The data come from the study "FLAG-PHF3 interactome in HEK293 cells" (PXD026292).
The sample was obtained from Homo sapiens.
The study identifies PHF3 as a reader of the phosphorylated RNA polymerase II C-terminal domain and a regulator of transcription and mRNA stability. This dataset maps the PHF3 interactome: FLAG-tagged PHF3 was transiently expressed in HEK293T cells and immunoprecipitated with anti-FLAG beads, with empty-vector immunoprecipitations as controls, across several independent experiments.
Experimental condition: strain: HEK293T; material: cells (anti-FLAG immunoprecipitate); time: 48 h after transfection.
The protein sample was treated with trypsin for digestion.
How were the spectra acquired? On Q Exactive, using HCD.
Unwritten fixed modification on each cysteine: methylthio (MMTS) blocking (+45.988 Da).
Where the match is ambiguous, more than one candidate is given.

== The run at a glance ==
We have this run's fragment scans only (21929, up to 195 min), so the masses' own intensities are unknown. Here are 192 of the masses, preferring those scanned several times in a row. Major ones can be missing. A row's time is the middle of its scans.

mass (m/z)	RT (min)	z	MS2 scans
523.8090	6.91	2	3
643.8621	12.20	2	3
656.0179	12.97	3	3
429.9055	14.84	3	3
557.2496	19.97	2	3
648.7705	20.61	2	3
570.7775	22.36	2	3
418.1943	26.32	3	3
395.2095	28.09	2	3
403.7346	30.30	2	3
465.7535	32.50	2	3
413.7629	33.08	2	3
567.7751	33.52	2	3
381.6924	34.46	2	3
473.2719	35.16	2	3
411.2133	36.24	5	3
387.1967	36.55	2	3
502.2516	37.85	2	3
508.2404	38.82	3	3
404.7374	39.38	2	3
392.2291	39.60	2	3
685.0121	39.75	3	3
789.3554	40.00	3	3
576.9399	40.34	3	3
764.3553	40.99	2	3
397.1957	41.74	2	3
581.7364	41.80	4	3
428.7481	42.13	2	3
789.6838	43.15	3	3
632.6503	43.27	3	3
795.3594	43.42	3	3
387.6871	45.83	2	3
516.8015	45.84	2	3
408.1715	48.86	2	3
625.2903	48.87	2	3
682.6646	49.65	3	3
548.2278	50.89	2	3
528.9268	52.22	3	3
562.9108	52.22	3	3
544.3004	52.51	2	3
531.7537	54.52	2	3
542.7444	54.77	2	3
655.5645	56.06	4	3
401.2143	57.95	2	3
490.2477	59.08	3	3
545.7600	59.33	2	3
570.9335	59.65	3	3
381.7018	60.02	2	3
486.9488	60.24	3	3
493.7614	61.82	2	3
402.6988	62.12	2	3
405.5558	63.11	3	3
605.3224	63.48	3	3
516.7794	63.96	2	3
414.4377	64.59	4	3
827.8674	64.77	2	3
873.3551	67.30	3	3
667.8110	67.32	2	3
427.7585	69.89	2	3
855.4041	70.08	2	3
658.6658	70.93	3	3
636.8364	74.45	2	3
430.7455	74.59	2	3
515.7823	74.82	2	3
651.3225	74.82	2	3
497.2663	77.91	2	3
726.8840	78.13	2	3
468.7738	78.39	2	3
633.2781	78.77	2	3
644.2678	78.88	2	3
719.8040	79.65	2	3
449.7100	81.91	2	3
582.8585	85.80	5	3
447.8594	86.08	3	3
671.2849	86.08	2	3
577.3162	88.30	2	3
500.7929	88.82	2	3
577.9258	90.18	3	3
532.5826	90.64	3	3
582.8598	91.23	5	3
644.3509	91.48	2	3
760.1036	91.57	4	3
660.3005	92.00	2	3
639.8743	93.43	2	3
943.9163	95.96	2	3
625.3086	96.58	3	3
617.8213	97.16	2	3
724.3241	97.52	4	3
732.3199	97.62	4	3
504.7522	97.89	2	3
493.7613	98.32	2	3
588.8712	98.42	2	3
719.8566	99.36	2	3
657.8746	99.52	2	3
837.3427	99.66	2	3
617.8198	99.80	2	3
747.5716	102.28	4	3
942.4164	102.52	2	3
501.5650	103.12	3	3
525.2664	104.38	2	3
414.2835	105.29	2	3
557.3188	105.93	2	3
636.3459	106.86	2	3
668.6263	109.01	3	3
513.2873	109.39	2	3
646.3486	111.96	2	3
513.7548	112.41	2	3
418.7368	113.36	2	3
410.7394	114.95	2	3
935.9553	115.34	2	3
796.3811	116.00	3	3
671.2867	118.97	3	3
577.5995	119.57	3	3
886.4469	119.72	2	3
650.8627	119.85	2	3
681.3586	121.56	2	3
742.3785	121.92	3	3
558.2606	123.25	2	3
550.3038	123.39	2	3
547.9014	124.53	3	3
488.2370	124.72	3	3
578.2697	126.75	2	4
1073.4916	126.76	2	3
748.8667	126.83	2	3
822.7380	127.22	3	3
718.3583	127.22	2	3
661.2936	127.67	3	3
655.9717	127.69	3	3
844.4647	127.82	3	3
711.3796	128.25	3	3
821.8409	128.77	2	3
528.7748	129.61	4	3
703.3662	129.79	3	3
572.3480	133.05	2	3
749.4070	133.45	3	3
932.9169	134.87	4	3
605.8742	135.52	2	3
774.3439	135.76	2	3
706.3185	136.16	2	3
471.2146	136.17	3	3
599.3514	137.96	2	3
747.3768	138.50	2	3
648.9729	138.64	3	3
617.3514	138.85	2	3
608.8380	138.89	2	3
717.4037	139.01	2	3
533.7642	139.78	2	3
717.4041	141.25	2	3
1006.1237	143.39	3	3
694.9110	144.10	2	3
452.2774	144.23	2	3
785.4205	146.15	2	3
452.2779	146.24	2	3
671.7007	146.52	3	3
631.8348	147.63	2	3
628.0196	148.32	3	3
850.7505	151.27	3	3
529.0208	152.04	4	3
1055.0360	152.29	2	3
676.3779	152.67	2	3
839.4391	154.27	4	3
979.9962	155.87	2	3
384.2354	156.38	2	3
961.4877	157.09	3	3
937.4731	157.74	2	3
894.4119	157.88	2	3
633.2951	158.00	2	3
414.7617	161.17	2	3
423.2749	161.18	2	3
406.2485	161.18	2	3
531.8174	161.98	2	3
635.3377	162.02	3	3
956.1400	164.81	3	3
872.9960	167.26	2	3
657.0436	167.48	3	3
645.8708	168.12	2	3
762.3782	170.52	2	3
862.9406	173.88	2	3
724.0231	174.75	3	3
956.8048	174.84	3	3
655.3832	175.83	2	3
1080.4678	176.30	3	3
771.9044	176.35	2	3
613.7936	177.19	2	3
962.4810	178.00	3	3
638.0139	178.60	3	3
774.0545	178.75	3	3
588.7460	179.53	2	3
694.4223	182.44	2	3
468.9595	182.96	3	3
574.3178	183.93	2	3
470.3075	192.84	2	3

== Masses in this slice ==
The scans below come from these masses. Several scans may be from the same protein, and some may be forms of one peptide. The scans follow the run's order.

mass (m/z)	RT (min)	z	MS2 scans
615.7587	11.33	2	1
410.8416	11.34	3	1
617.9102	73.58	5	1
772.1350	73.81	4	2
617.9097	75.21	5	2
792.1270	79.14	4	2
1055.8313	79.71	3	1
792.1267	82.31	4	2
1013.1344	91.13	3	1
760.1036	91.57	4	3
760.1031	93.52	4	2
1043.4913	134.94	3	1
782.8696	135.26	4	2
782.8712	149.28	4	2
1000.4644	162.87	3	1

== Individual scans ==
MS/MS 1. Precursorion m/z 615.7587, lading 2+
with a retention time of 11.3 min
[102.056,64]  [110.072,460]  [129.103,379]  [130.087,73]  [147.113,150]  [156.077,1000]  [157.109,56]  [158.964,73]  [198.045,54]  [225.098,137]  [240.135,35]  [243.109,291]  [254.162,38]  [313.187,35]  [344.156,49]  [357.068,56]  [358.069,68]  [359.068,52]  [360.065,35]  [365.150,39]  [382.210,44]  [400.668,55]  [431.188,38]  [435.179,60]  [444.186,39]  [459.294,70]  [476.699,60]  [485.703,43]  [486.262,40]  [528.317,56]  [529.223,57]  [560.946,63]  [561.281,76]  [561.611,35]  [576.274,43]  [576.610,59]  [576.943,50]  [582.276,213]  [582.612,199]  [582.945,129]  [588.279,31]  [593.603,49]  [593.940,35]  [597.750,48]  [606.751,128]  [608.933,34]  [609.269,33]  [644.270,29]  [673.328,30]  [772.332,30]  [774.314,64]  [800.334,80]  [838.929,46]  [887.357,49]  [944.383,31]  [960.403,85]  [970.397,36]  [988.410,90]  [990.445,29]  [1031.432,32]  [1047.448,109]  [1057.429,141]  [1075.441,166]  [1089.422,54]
Leading candidate: RQHSACASTSH
How sure: 99%
Source protein: PHD finger protein 3 (PHF3, Q92576)
Fragment ions: 110.07 imm. H, 156.08 y_1, 225.10 y_2-H2O, 243.11 y_2, 344.16 y_3, 365.15 b_6++, 400.67 b_7++, 431.19 y_4, 435.18 b_8-H2O++, 444.19 b_8++, 485.70 b_9-H2O++, 529.22 b_10-H2O++, 606.75 p-H2O++, 772.33 a_7, 800.33 b_7, 887.36 b_8, 970.40 b_9-H2O, 988.41 b_9, 1047.45 a_10, 1057.43 b_10-H2O, 1075.44 b_10

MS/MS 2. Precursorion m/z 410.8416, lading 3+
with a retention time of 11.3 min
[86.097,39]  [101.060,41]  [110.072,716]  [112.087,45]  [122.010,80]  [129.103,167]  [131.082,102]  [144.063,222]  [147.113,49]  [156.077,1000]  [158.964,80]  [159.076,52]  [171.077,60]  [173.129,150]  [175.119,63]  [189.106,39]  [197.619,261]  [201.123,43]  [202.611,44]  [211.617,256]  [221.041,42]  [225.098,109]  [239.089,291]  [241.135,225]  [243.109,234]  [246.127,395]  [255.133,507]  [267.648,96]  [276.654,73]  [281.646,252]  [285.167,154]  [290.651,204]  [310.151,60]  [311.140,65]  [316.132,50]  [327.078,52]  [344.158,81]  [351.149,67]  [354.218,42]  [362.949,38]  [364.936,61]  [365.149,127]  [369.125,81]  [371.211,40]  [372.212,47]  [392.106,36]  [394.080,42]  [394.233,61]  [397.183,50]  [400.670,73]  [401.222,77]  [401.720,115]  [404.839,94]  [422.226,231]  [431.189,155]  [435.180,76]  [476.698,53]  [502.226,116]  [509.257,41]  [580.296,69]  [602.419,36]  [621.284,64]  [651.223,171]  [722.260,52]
Same neutral mass as scan 1, at another charge and at about the same time. Recurring here: scan 1's b_6++, b_7++, y_1, y_2, y_3 and y_4.
Leading candidate: RQHSACASTSH
How sure: 99%
Source protein: PHD finger protein 3 (PHF3, Q92576)
Fragment ions: 110.07 imm. H, 112.09 imm. R-NH3, 131.08 internal SA-CO, 156.08 y_1, 159.08 internal SA, 202.61 b_3-H2O++, 211.62 b_3++, 221.04 internal AC, 225.10 y_2-H2O, 243.11 y_2, 246.13 b_4-H2O++, 255.13 b_4++, 281.65 b_5-H2O++, 285.17 b_2, 290.65 b_5++, 344.16 y_3, 365.15 b_6++, 394.23 a_3, 400.67 b_7++, 404.84 p-H2O+++, 422.23 b_3, 431.19 y_4, 435.18 b_8-H2O++, 502.23 y_5, 509.26 b_4, 580.30 b_5, 651.22 y_6, 722.26 y_7

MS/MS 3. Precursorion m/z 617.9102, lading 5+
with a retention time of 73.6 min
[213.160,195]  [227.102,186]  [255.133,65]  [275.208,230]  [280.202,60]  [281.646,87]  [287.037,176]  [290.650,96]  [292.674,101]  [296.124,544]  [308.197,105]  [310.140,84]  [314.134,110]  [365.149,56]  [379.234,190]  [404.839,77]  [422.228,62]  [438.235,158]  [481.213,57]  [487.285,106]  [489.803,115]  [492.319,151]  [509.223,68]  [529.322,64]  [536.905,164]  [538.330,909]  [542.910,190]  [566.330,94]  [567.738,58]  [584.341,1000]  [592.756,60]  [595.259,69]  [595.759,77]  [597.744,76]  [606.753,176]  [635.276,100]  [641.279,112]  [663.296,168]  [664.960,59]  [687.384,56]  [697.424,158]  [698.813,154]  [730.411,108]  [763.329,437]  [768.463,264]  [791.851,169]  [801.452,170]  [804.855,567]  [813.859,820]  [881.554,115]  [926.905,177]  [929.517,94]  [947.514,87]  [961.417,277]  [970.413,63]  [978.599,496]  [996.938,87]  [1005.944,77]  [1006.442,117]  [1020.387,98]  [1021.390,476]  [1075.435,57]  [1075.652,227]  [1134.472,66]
Relative to scan 2, this peptide measures about 1855.01 Da heavier. Shared peaks include that scan's b_3, b_4++, b_5++ and b_6++.
Leading candidate: RQHSACASTSHIAETPESAPPIALPPDKK
How sure: 99%
Source protein: PHD finger protein 3 (PHF3, Q92576)
Fragment ions: 227.10 internal PE, 255.13 b_4++, 275.21 y_2, 281.65 b_5-H2O++, 290.65 b_5++, 292.67 y_5++, 296.12 internal PES-H2O, 308.20 internal PPI, 310.14 internal PPD, 314.13 internal PES, 365.15 b_6++, 379.23 internal APPI, 404.84 b_11+++, 422.23 b_3, 438.24 internal PPDK, 487.29 y_4, 489.80 y_9++, 492.32 internal PPIAL, 509.22 b_14+++, 529.32 y_10-H2O++, 538.33 y_10++, 542.91 b_15+++, 566.33 y_5-H2O, 584.34 y_5, 597.74 b_11-H2O++, 606.75 b_11++, 663.30 b_12++, 697.42 y_6, 698.81 b_13++, 730.41 y_14++, 763.33 b_14++, 768.46 y_7, 804.86 b_15-H2O++, 813.86 b_15++, 881.55 y_8, 926.91 b_17++, 961.42 b_18-H2O++, 970.41 b_18++, 978.60 y_9, 996.94 b_19-H2O++, 1005.94 b_19++, 1006.44 b_19++ M+1, 1075.44 b_10, 1075.65 y_10

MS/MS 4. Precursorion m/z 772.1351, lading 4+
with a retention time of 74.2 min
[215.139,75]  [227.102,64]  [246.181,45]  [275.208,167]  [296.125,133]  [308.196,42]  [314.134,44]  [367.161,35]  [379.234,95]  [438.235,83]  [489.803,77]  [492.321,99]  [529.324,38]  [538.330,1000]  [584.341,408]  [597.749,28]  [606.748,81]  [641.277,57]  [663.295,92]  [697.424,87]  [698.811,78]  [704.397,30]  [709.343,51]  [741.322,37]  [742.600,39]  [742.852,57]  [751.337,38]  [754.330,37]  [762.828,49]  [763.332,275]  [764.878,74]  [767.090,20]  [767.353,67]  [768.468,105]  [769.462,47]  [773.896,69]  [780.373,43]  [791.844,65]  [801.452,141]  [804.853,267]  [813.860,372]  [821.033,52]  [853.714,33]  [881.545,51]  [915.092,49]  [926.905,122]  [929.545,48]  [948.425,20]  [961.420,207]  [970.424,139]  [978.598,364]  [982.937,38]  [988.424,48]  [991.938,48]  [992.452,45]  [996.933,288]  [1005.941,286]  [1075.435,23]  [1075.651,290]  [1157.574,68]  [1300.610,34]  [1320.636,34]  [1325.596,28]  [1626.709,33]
Same neutral mass as scan 3, in a different charge state. The peaks in common include scan 3's y_5, y_6, y_7, y_8, y_9, y_9++, y_10 and y_10++.
Leading candidate: RQHSACASTSHIAETPESAPPIALPPDKK
How sure: 99%
Source protein: PHD finger protein 3 (PHF3, Q92576)
Fragment ions: 227.10 internal PE, 275.21 y_2, 296.13 internal PES-H2O, 308.20 internal PPI, 314.13 internal PES, 379.23 internal APPI, 438.24 internal PPDK, 489.80 y_9++, 492.32 internal PPIAL, 529.32 y_10-H2O++, 538.33 y_10++, 584.34 y_5, 597.75 b_11-H2O++, 606.75 b_11++, 663.30 b_12++, 697.42 y_6, 698.81 b_13++, 754.33 b_14-H2O++, 763.33 b_14++, 768.47 y_7, 804.85 b_15-H2O++, 813.86 b_15++, 881.55 y_8, 926.91 b_17++, 961.42 b_18-H2O++, 970.42 b_18++, 978.60 y_9, 996.93 b_19-H2O++, 1005.94 b_19++, 1075.44 b_10, 1075.65 y_10, 1325.60 b_12, 1626.71 b_15

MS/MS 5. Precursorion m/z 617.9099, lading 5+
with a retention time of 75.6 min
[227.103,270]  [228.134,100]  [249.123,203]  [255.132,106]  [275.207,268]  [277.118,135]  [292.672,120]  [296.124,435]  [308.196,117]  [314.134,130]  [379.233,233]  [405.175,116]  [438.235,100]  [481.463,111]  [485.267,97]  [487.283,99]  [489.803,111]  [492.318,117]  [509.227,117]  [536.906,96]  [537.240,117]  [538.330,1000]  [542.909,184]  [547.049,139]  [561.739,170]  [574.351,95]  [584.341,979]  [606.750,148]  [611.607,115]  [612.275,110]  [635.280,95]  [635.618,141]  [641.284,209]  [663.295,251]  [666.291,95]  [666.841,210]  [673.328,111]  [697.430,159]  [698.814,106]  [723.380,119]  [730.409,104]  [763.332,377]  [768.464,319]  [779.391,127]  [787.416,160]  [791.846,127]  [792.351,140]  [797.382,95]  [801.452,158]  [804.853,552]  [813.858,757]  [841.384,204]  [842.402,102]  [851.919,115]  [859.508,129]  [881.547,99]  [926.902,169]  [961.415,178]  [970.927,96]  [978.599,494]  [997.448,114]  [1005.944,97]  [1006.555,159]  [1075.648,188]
The same precursor as scan 3, but 2 min later. Recurring here: that scan's y_6, y_7, y_8, y_9, y_9++, y_10, y_10++ and y_14++.
Leading candidate: RQHSACASTSHIAETPESAPPIALPPDKK
How sure: 99%
Source protein: PHD finger protein 3 (PHF3, Q92576)
Fragment ions: 227.10 internal PE, 255.13 b_4++, 275.21 y_2, 292.67 y_5++, 296.12 internal PES-H2O, 308.20 internal PPI, 314.13 internal PES, 379.23 internal APPI, 438.24 internal PPDK, 487.28 y_4, 489.80 y_9++, 492.32 internal PPIAL, 509.23 b_14+++, 538.33 y_10++, 542.91 b_15+++, 584.34 y_5, 606.75 b_11++, 663.30 b_12++, 697.43 y_6, 698.81 b_13++, 730.41 y_14++, 763.33 b_14++, 768.46 y_7, 804.85 b_15-H2O++, 813.86 b_15++, 881.55 y_8, 926.90 b_17++, 961.42 b_18-H2O++, 978.60 y_9, 1005.94 b_19++, 1075.65 y_10

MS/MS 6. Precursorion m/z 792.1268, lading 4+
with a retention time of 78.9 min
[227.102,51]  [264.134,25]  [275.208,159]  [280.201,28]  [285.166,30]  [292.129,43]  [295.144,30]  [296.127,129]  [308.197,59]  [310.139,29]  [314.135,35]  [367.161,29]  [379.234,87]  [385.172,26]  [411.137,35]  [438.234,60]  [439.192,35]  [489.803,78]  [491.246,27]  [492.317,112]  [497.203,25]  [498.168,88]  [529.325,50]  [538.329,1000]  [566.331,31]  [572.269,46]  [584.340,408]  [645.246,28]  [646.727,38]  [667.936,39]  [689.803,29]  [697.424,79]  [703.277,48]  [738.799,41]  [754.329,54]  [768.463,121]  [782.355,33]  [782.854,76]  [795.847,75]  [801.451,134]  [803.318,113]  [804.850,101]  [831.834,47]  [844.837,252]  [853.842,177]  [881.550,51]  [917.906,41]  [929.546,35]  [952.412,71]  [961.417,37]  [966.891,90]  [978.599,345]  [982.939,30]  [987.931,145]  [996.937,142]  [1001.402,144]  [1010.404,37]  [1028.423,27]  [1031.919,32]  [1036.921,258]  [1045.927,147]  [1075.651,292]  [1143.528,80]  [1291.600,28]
Leading candidate: RQHS[+79.9663]ACASTSHIAETPESAPPIALPPDKK
How sure: 35%
Competing matches: RQHSACASTS[+79.9663]HIAETPESAPPIALPPDKK, 30%; RQHSACAS[+79.9663]TSHIAETPESAPPIALPPDKK, 25%
Localization is not certain.
Source protein: PHD finger protein 3 (PHF3, Q92576)
Fragment ions, assuming the first: 227.10 internal PE, 275.21 y_2, 285.17 b_2, 296.13 internal PES-H2O, 308.20 internal PPI, 310.14 internal PPD, 314.14 internal PES, 379.23 internal APPI, 385.17 internal PESA, 438.23 internal PPDK, 489.80 y_9++, 491.25 b_4-H3PO4, 492.32 internal PPIAL, 529.33 y_10-H2O++, 538.33 y_10++, 566.33 y_5-H2O, 584.34 y_5, 689.80 b_13-H3PO4++, 697.42 y_6, 703.28 b_12++, 738.80 b_13++, 754.33 b_14-H3PO4++, 768.46 y_7, 803.32 b_14++, 804.85 b_15-H3PO4++, 844.84 b_15-H2O++, 853.84 b_15++, 881.55 y_8, 917.91 b_17-H3PO4++, 961.42 b_18-H3PO4++, 966.89 b_17++, 978.60 y_9, 996.94 b_19-H3PO4++, 1001.40 b_18-H2O++, 1010.40 b_18++, 1036.92 b_19-H2O++, 1045.93 b_19++, 1075.65 y_10

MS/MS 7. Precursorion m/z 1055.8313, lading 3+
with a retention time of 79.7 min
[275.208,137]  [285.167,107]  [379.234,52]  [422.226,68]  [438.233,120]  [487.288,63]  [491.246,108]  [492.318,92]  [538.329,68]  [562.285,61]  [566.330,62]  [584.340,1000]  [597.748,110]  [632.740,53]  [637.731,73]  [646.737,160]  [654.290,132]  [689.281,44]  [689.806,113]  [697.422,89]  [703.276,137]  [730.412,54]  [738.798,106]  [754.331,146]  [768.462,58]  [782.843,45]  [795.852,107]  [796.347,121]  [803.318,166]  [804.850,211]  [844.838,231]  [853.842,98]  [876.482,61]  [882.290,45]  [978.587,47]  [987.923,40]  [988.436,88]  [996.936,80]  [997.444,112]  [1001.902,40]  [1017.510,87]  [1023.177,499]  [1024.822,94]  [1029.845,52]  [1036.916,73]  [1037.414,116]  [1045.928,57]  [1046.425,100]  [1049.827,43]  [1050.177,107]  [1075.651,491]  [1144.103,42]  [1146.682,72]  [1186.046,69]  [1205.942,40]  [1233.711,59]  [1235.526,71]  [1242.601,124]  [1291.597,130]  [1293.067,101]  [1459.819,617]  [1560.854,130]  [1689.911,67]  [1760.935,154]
Against scan 3, the neutral mass is about 79.96 Da heavier. The peaks in common include that scan's y_4, y_5, y_6, y_7, y_9, y_10, y_10++ and y_14++. Moved by the same mass, divided by the ion's charge: scan 3's b_11++ to 646.74, b_12++ to 703.28, b_13++ to 738.80, b_14++ to 803.32, b_15++ to 853.84.
Leading candidate: RQHS[+79.9663]ACASTSHIAETPESAPPIALPPDKK
How sure: 65%
Competing matches: RQHSACAS[+79.9663]TSHIAETPESAPPIALPPDKK, 15%; RQHSACASTS[+79.9663]HIAETPESAPPIALPPDKK, 15%
Localization is not certain.
Source protein: PHD finger protein 3 (PHF3, Q92576)
Fragment ions, assuming the first: 275.21 y_2, 285.17 b_2, 379.23 internal APPI, 422.23 b_3, 438.23 internal PPDK, 487.29 y_4, 491.25 b_4-H3PO4, 492.32 internal PPIAL, 538.33 y_10++, 562.29 b_5-H3PO4, 566.33 y_5-H2O, 584.34 y_5, 597.75 b_11-H3PO4++, 637.73 b_11-H2O++, 646.74 b_11++, 654.29 b_12-H3PO4++, 689.81 b_13-H3PO4++, 697.42 y_6, 703.28 b_12++, 730.41 y_14++, 738.80 b_13++, 754.33 b_14-H3PO4++, 768.46 y_7, 803.32 b_14++, 804.85 b_15-H3PO4++, 844.84 b_15-H2O++, 853.84 b_15++, 978.59 y_9, 996.94 b_19-H3PO4++, 997.44 b_19-H3PO4++ M+1, 1001.90 b_18-NH3++, 1023.18 p-H3PO4+++, 1036.92 b_19-H2O++, 1037.41 b_19-NH3++, 1045.93 b_19++, 1046.43 b_19++ M+1, 1049.83 p-H2O+++, 1075.65 y_10, 1146.68 y_11, 1186.05 b_23-H3PO4++, 1233.71 y_12, 1242.60 b_24-H3PO4++, 1459.82 y_14, 1560.85 y_15, 1689.91 y_16, 1760.94 y_17

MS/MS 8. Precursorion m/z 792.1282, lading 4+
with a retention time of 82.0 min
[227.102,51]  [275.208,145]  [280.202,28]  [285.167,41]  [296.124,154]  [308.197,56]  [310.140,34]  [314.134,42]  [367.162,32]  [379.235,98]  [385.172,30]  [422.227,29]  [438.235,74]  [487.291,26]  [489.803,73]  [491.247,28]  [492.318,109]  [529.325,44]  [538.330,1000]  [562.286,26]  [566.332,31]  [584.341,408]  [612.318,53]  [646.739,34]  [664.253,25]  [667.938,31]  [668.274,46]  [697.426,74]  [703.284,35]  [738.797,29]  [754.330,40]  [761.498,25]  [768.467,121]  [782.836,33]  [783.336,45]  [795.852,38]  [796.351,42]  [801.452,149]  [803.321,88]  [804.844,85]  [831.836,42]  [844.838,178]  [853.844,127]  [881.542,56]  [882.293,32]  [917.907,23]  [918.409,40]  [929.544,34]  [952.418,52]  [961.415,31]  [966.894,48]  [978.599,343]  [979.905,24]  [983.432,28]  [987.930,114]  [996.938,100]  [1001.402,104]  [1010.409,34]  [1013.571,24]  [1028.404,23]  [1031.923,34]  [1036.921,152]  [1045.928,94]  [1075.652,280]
Compared with scan 3, the neutral mass is about 79.97 Da heavier. The peaks in common include that scan's y_5, y_6, y_7, y_8, y_9, y_9++, y_10 and y_10++. Moved by the same mass, divided by the ion's charge: that scan's b_11++ to 646.74, b_12++ to 703.28, b_13++ to 738.80, b_14++ to 803.32, b_15++ to 853.84.
Leading candidate: RQHS[+79.9663]ACASTSHIAETPESAPPIALPPDKK
How sure: 55%
Competing matches: RQHSACASTS[+79.9663]HIAETPESAPPIALPPDKK, 20%; RQHSACAS[+79.9663]TSHIAETPESAPPIALPPDKK, 20%
Localization is not certain.
Source protein: PHD finger protein 3 (PHF3, Q92576)
Fragment ions, assuming the first: 227.10 internal PE, 275.21 y_2, 285.17 b_2, 296.12 internal PES-H2O, 308.20 internal PPI, 310.14 internal PPD, 314.13 internal PES, 379.24 internal APPI, 385.17 internal PESA, 422.23 b_3, 438.24 internal PPDK, 487.29 y_4, 489.80 y_9++, 491.25 b_4-H3PO4, 492.32 internal PPIAL, 529.33 y_10-H2O++, 538.33 y_10++, 562.29 b_5-H3PO4, 566.33 y_5-H2O, 584.34 y_5, 646.74 b_11++, 697.43 y_6, 703.28 b_12++, 738.80 b_13++, 754.33 b_14-H3PO4++, 768.47 y_7, 803.32 b_14++, 844.84 b_15-H2O++, 853.84 b_15++, 881.54 y_8, 917.91 b_17-H3PO4++, 918.41 b_17-H3PO4++ M+1, 961.42 b_18-H3PO4++, 966.89 b_17++, 978.60 y_9, 996.94 b_19-H3PO4++, 1001.40 b_18-H2O++, 1010.41 b_18++, 1036.92 b_19-H2O++, 1045.93 b_19++, 1075.65 y_10

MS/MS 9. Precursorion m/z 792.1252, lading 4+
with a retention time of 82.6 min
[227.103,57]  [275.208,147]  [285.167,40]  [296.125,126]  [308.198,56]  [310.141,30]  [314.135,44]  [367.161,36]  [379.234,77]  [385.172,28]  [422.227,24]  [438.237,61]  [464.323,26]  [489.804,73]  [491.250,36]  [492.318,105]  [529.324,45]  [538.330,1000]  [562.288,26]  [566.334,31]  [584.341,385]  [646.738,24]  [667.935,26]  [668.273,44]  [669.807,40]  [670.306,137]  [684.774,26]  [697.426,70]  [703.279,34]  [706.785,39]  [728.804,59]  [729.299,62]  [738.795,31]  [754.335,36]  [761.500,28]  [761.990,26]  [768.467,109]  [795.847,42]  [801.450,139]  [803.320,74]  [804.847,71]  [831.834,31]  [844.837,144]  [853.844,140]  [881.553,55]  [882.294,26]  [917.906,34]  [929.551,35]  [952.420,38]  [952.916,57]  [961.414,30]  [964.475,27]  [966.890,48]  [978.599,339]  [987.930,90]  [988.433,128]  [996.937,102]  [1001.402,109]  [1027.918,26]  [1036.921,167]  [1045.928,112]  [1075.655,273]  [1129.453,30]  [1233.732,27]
Leading candidate: RQHSACAS[+79.9663]TSHIAETPESAPPIALPPDKK
How sure: 35%
Competing matches: RQHSACASTS[+79.9663]HIAETPESAPPIALPPDKK, 35%; RQHS[+79.9663]ACASTSHIAETPESAPPIALPPDKK, 20%; RQHSACAST[+79.9663]SHIAETPESAPPIALPPDKK, 5%
Localization is not certain.
Source protein: PHD finger protein 3 (PHF3, Q92576)
Fragment ions, assuming the first: 227.10 internal PE, 275.21 y_2, 285.17 b_2, 296.13 internal PES-H2O, 308.20 internal PPI, 310.14 internal PPD, 314.14 internal PES, 379.23 internal APPI, 385.17 internal PESA, 422.23 b_3, 438.24 internal PPDK, 489.80 y_9++, 491.25 b_4-H2O, 492.32 internal PPIAL, 529.32 y_10-H2O++, 538.33 y_10++, 562.29 b_5-H2O, 566.33 y_5-H2O, 584.34 y_5, 646.74 b_11++, 697.43 y_6, 703.28 b_12++, 729.30 b_6, 738.80 b_13++, 754.34 b_14-H3PO4++, 768.47 y_7, 803.32 b_14++, 844.84 b_15-H2O++, 853.84 b_15++, 881.55 y_8, 917.91 b_17-H3PO4++, 961.41 b_18-H3PO4++, 966.89 b_17++, 978.60 y_9, 996.94 b_19-H3PO4++, 1001.40 b_18-H2O++, 1036.92 b_19-H2O++, 1045.93 b_19++, 1075.66 y_10, 1233.73 y_12

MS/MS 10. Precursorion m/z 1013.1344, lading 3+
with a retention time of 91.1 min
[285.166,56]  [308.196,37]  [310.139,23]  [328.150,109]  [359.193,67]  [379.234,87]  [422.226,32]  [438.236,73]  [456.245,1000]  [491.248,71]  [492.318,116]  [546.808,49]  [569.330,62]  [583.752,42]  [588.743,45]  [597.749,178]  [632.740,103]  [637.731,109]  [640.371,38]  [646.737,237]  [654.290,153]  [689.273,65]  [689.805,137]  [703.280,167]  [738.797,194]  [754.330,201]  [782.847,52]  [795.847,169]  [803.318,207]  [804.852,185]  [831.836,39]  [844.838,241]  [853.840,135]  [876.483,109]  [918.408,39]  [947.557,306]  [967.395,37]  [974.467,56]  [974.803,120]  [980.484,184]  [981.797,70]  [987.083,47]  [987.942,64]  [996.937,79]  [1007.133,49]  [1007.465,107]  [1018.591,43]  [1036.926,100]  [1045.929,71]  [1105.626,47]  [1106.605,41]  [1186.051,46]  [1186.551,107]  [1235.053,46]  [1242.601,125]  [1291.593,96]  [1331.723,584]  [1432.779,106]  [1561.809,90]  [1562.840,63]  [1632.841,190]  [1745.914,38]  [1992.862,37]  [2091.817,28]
Leading candidate: RQHS[+79.9663]ACASTSHIAETPESAPPIALPPDK
How sure: 50%
Competing matches: RQHSACAS[+79.9663]TSHIAETPESAPPIALPPDK, 20%; RQHSACASTS[+79.9663]HIAETPESAPPIALPPDK, 20%
Localization is not certain.
Source protein: PHD finger protein 3 (PHF3, Q92576)
Fragment ions, assuming the first: 285.17 b_2, 308.20 internal PPI, 310.14 internal PPD, 328.15 internal ETP, 359.19 y_3, 379.23 internal APPI, 422.23 b_3, 438.24 y_4-H2O, 456.25 y_4, 491.25 b_4-H3PO4, 492.32 internal PPIAL, 569.33 y_5, 597.75 b_11-H3PO4++, 637.73 b_11-H2O++, 640.37 y_6, 646.74 b_11++, 654.29 b_12-H3PO4++, 689.81 b_13-H3PO4++, 703.28 b_12++, 738.80 b_13++, 754.33 b_14-H3PO4++, 803.32 b_14++, 804.85 b_15-H3PO4++, 844.84 b_15-H2O++, 853.84 b_15++, 947.56 y_9, 980.48 p-H3PO4+++, 996.94 b_19-H3PO4++, 1007.13 p-H2O+++, 1007.47 p-NH3+++, 1018.59 y_10, 1036.93 b_19-H2O++, 1045.93 b_19++, 1105.63 y_11, 1186.05 b_23-H3PO4++, 1186.55 b_23-H3PO4++ M+1, 1235.05 b_23++, 1242.60 b_24-H3PO4++, 1291.59 b_24++, 1331.72 y_13, 1432.78 y_14, 1561.81 y_15, 1632.84 y_16, 1745.91 y_17, 1992.86 b_19-H3PO4

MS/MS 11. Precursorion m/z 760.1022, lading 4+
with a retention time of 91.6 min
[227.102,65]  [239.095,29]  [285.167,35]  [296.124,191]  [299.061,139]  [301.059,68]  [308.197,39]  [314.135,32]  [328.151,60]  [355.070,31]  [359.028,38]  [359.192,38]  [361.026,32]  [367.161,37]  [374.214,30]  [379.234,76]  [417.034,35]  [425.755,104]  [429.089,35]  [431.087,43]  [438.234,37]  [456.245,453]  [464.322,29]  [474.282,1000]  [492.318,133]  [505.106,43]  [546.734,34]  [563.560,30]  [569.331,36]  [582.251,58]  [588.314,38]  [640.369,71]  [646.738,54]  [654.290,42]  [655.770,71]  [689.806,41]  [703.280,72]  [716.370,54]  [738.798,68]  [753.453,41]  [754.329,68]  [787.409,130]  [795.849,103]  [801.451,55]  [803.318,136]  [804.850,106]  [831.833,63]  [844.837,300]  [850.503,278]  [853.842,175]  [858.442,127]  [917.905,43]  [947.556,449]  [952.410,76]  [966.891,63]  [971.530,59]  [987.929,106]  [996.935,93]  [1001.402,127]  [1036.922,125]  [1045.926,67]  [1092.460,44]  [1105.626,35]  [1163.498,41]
Leading candidate: RQHSACAS[+79.9663]TSHIAETPESAPPIALPPDK
How sure: 30%
Competing matches: RQHS[+79.9663]ACASTSHIAETPESAPPIALPPDK, 30%; RQHSACASTS[+79.9663]HIAETPESAPPIALPPDK, 25%
Localization is not certain.
Source protein: PHD finger protein 3 (PHF3, Q92576)
Fragment ions, assuming the first: 227.10 internal PE, 285.17 b_2, 296.12 internal PES-H2O, 308.20 internal PPI, 314.14 internal PES, 328.15 internal ETP, 359.19 y_3, 379.23 internal APPI, 425.76 y_8++, 438.23 y_4-H2O, 456.25 y_4, 474.28 y_9++, 492.32 internal PPIAL, 569.33 y_5, 640.37 y_6, 646.74 b_11++, 654.29 b_12-H3PO4++, 689.81 b_13-H3PO4++, 703.28 b_12++, 738.80 b_13++, 753.45 y_7, 754.33 b_14-H3PO4++, 803.32 b_14++, 804.85 b_15-H3PO4++, 844.84 b_15-H2O++, 850.50 y_8, 853.84 b_15++, 917.91 b_17-H3PO4++, 947.56 y_9, 966.89 b_17++, 996.94 b_19-H3PO4++, 1001.40 b_18-H2O++, 1036.92 b_19-H2O++, 1045.93 b_19++, 1105.63 y_11

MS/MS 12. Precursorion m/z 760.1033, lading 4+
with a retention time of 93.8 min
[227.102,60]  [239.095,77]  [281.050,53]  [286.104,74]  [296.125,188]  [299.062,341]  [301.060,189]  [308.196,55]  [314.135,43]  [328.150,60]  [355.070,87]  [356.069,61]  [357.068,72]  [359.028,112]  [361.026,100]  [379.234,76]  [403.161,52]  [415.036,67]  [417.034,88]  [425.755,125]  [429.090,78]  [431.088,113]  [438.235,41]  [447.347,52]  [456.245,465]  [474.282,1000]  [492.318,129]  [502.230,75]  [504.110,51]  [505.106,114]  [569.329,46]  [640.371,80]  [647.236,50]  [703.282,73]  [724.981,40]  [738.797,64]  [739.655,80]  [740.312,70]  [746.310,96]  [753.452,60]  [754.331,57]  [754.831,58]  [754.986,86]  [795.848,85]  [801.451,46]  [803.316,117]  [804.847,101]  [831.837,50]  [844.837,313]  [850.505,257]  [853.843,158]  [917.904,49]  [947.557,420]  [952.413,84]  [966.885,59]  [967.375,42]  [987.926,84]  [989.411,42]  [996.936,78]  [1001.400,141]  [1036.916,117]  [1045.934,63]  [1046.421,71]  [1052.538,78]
Leading candidate: RQHS[+79.9663]ACASTSHIAETPESAPPIALPPDK
How sure: 30%
Competing matches: RQHSACASTS[+79.9663]HIAETPESAPPIALPPDK, 25%; RQHSACAS[+79.9663]TSHIAETPESAPPIALPPDK, 25%; something unlisted, 20%
Localization is not certain.
Source protein: PHD finger protein 3 (PHF3, Q92576), if the peptide is right
Fragment ions, assuming the first: 227.10 internal PE, 296.13 internal PES-H2O, 308.20 internal PPI, 314.14 internal PES, 328.15 internal ETP, 379.23 internal APPI, 425.76 y_8++, 438.24 y_4-H2O, 456.25 y_4, 474.28 y_9++, 492.32 internal PPIAL, 569.33 y_5, 640.37 y_6, 703.28 b_12++, 738.80 b_13++, 753.45 y_7, 754.33 b_14-H3PO4++, 754.83 b_14-H3PO4++ M+1, 803.32 b_14++, 804.85 b_15-H3PO4++, 844.84 b_15-H2O++, 850.51 y_8, 853.84 b_15++, 917.90 b_17-H3PO4++, 947.56 y_9, 966.89 b_17++, 996.94 b_19-H3PO4++, 1001.40 b_18-H2O++, 1036.92 b_19-H2O++, 1045.93 b_19++

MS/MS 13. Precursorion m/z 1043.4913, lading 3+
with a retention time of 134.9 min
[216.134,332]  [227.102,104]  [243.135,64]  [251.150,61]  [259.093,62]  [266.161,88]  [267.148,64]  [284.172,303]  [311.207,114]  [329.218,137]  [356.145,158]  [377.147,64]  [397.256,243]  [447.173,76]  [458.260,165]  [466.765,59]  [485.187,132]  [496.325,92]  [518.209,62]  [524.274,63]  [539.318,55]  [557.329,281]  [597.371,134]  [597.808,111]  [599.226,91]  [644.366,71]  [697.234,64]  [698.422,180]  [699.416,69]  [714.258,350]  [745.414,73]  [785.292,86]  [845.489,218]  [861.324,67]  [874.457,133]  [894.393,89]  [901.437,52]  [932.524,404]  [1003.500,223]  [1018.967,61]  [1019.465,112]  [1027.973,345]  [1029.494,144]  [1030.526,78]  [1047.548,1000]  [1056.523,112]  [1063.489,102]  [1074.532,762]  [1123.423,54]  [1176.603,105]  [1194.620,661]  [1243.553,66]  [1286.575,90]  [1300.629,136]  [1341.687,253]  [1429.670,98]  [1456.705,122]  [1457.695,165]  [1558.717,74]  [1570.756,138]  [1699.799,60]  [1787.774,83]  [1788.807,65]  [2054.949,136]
Leading candidate: SKIEVSTEEAPEEENDFFN[+0.9840]SFTTVLHK
How sure: 99%
Source protein: PHD finger protein 3 (PHF3, Q92576)
Fragment ions: 216.13 b_2, 227.10 internal PE, 243.14 internal IE, 251.15 internal LH, 259.09 internal EE, 266.16 y_2-H2O, 267.15 y_2-NH3, 284.17 y_2, 311.21 b_3-H2O, 329.22 b_3, 356.15 internal PEE, 377.15 internal NDF, 397.26 y_3, 447.17 internal STEE, 458.26 b_4, 466.77 y_8++, 485.19 internal PEEE, 496.33 y_4, 524.27 y_9++, 539.32 b_5-H2O, 557.33 b_5, 597.37 y_5, 597.81 y_10++, 644.37 b_6, 698.42 y_6, 714.26 internal PEEEND, 745.41 b_7, 845.49 y_7, 874.46 b_8, 894.39 b_16++, 932.52 y_8, 1003.50 b_9, 1018.97 y_17-H2O++, 1019.47 y_17-NH3++, 1027.97 y_17++, 1030.53 y_9-NH3, 1047.55 y_9, 1056.52 b_10-H2O, 1063.49 y_18++, 1074.53 b_10, 1176.60 y_10-H2O, 1194.62 y_10, 1286.58 y_22++, 1300.63 b_12, 1341.69 y_11, 1429.67 b_13, 1456.71 y_12, 1558.72 b_14, 1570.76 y_13, 1699.80 y_14, 1787.77 b_16, 2054.95 y_17

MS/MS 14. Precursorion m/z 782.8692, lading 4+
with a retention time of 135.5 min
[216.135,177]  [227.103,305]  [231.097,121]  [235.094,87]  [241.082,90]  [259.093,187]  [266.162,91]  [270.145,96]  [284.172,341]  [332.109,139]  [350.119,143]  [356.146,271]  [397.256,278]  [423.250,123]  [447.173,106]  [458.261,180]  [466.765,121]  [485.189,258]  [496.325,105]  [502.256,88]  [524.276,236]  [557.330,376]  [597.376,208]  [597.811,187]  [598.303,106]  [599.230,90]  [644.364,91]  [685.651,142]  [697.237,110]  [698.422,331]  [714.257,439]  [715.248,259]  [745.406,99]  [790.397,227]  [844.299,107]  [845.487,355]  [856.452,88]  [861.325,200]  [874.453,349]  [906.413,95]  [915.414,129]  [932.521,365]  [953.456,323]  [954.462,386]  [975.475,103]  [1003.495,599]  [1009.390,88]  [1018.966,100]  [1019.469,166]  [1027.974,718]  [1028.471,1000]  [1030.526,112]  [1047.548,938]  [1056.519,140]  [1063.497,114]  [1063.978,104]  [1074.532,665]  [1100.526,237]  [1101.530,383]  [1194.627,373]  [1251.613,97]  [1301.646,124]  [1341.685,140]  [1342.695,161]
The same neutral mass as scan 13, at another charge. The peaks in common include scan 13's y_8++, y_9, y_9++, y_10, y_10++, y_11, y_17++ and y_18++.
Leading candidate: SKIEVSTEEAPEEENDFFN[+0.9840]SFTTVLHK
How sure: 99%
Source protein: PHD finger protein 3 (PHF3, Q92576)
Fragment ions: 216.14 b_2, 227.10 internal PE, 231.10 internal TE, 241.08 internal EE-H2O, 259.09 internal EE, 266.16 y_2-H2O, 284.17 y_2, 356.15 internal PEE, 397.26 y_3, 423.25 y_7++, 447.17 internal STEE, 458.26 b_4, 466.77 y_8++, 485.19 internal PEEE, 496.33 y_4, 502.26 b_9++, 524.28 y_9++, 557.33 b_5, 597.38 y_5, 597.81 y_10++, 599.23 internal PEEEN, 644.36 b_6, 685.65 y_17+++, 698.42 y_6, 714.26 internal PEEEND, 745.41 b_7, 845.49 y_7, 874.45 b_8, 906.41 y_15-NH3++, 932.52 y_8, 1003.50 b_9, 1018.97 y_17-H2O++, 1019.47 y_17-NH3++, 1027.97 y_17++, 1028.47 y_17++ M+1, 1030.53 y_9-NH3, 1047.55 y_9, 1056.52 b_10-H2O, 1063.50 y_18++, 1074.53 b_10, 1194.63 y_10, 1341.69 y_11, 1342.70 y_11 M+1

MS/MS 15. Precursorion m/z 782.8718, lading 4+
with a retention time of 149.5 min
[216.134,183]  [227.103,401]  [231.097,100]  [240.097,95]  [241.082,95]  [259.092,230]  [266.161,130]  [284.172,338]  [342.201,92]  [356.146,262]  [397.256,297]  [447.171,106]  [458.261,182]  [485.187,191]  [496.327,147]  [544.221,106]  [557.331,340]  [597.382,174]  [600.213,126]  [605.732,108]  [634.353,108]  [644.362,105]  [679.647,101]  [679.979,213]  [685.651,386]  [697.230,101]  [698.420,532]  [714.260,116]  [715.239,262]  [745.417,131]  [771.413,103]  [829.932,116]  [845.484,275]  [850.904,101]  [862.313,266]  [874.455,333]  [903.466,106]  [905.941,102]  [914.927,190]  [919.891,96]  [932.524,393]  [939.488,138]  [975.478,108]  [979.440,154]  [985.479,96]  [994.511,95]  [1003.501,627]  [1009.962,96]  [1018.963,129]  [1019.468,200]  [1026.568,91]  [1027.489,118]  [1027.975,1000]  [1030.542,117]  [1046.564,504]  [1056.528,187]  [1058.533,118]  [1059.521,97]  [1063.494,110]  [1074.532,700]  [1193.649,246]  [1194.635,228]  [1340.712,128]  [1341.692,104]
Same neutral mass as scan 13, in a different charge state, but 15 min later. A modification may sit on another residue here, which would move the fragments between the two sites. Recurring here: scan 13's y_3, y_4, y_5, y_6, y_7, y_8, y_17++ and y_18++.
Leading candidate: SKIEVSTEEAPEEEN[+0.9840]DFFNSFTTVLHK
How sure: 85%
Competing matches: something unlisted, 15%
Source protein: PHD finger protein 3 (PHF3, Q92576)
Fragment ions: 216.13 b_2, 227.10 internal PE, 231.10 internal TE, 241.08 internal EE-H2O, 259.09 internal EE, 266.16 y_2-H2O, 284.17 y_2, 342.20 internal IEV, 356.15 internal PEE, 397.26 y_3, 447.17 internal STEE, 458.26 b_4, 485.19 internal PEEE, 496.33 y_4, 557.33 b_5, 597.38 y_5, 600.21 internal PEEEN[+0.9840], 644.36 b_6, 685.65 y_17+++, 698.42 y_6, 715.24 internal PEEEN[+0.9840]D, 745.42 b_7, 845.48 y_7, 874.46 b_8, 914.93 y_15++, 932.52 y_8, 979.44 y_16++, 985.48 b_9-H2O, 1003.50 b_9, 1018.96 y_17-H2O++, 1019.47 y_17-NH3++, 1027.98 y_17++, 1046.56 y_9, 1056.53 b_10-H2O, 1063.49 y_18++, 1074.53 b_10, 1193.65 y_10, 1340.71 y_11

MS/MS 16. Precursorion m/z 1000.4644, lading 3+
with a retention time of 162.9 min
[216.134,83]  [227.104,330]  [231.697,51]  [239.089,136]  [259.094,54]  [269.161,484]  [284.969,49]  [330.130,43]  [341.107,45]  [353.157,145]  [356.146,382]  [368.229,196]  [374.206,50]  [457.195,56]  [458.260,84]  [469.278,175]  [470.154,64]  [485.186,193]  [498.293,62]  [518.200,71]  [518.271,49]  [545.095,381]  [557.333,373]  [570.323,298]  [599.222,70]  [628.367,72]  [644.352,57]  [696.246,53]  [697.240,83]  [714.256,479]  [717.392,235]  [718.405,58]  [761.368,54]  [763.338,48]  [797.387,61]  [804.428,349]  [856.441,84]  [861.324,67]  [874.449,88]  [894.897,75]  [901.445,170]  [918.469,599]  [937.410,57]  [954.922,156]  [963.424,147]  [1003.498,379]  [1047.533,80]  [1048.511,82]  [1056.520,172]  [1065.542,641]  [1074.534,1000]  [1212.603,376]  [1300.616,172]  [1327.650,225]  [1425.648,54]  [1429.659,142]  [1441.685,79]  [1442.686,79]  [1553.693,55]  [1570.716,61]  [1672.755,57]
Compared with scan 14, the neutral mass is about 129.08 Da lighter. The peaks in common include that scan's b_2, b_4, b_5, b_6, b_8, b_9 and b_10. Shifted by that mass, divided by the ion's charge: that scan's y_9 to 918.47 (y_8 here), y_10 to 1065.54 (y_9 here), y_11 to 1212.60 (y_10 here), y_17++ to 963.42 (y_16++ here).
Leading candidate: SKIEVSTEEAPEEENDFFNSFTTVLH
How sure: 99%
Source protein: PHD finger protein 3 (PHF3, Q92576)
Fragment ions: 216.13 b_2, 227.10 internal PE, 259.09 internal EE, 269.16 y_2, 330.13 internal EEA, 356.15 internal PEE, 368.23 y_3, 458.26 b_4, 469.28 y_4, 485.19 internal PEEE, 557.33 b_5, 570.32 y_5, 644.35 b_6, 714.26 internal PEEEND, 717.39 y_6, 804.43 y_7, 856.44 b_8-H2O, 874.45 b_8, 901.45 y_8-NH3, 918.47 y_8, 954.92 y_16-NH3++, 963.42 y_16++, 1003.50 b_9, 1047.53 y_9-H2O, 1048.51 y_9-NH3, 1056.52 b_10-H2O, 1065.54 y_9, 1074.53 b_10, 1212.60 y_10, 1300.62 b_12, 1327.65 y_11, 1429.66 b_13, 1441.69 y_12, 1442.69 y_12 M+1, 1553.69 y_13-NH3, 1570.72 y_13, 1672.76 b_15

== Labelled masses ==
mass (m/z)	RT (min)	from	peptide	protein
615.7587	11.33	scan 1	RQHSACASTSH	PHF3
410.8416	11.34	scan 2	RQHSACASTSH	PHF3
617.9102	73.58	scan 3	RQHSACASTSHIAETPESAPPIALPPDKK	PHF3
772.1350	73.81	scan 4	RQHSACASTSHIAETPESAPPIALPPDKK	PHF3
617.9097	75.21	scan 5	RQHSACASTSHIAETPESAPPIALPPDKK	PHF3
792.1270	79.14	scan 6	RQHS[+79.9663]ACASTSHIAETPESAPPIALPPDKK (site uncertain)	PHF3
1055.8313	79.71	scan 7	RQHS[+79.9663]ACASTSHIAETPESAPPIALPPDKK (site uncertain)	PHF3
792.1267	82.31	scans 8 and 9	RQHS[+79.9663]ACASTSHIAETPESAPPIALPPDKK (site uncertain)	PHF3
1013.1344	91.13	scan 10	RQHS[+79.9663]ACASTSHIAETPESAPPIALPPDK (site uncertain)	PHF3
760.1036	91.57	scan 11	RQHSACAS[+79.9663]TSHIAETPESAPPIALPPDK (site uncertain)	PHF3
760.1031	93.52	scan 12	RQHS[+79.9663]ACASTSHIAETPESAPPIALPPDK (only a guess)	PHF3, if the peptide is right
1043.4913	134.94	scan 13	SKIEVSTEEAPEEENDFFN[+0.9840]SFTTVLHK	PHF3
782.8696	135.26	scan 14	SKIEVSTEEAPEEENDFFN[+0.9840]SFTTVLHK	PHF3
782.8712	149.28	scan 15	SKIEVSTEEAPEEEN[+0.9840]DFFNSFTTVLHK	PHF3
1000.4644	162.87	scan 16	SKIEVSTEEAPEEENDFFNSFTTVLH	PHF3

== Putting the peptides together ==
- Scans 1, 2, 3, 4, 5, 6, 7, 8, 9, 10, 11, 13, 14, 15 and 16: 5 peptides of PHD finger protein 3 (PHF3, Q92576). These scans cover residues 1353-1408 of its 2039 residues. Scan 12 may belong here too.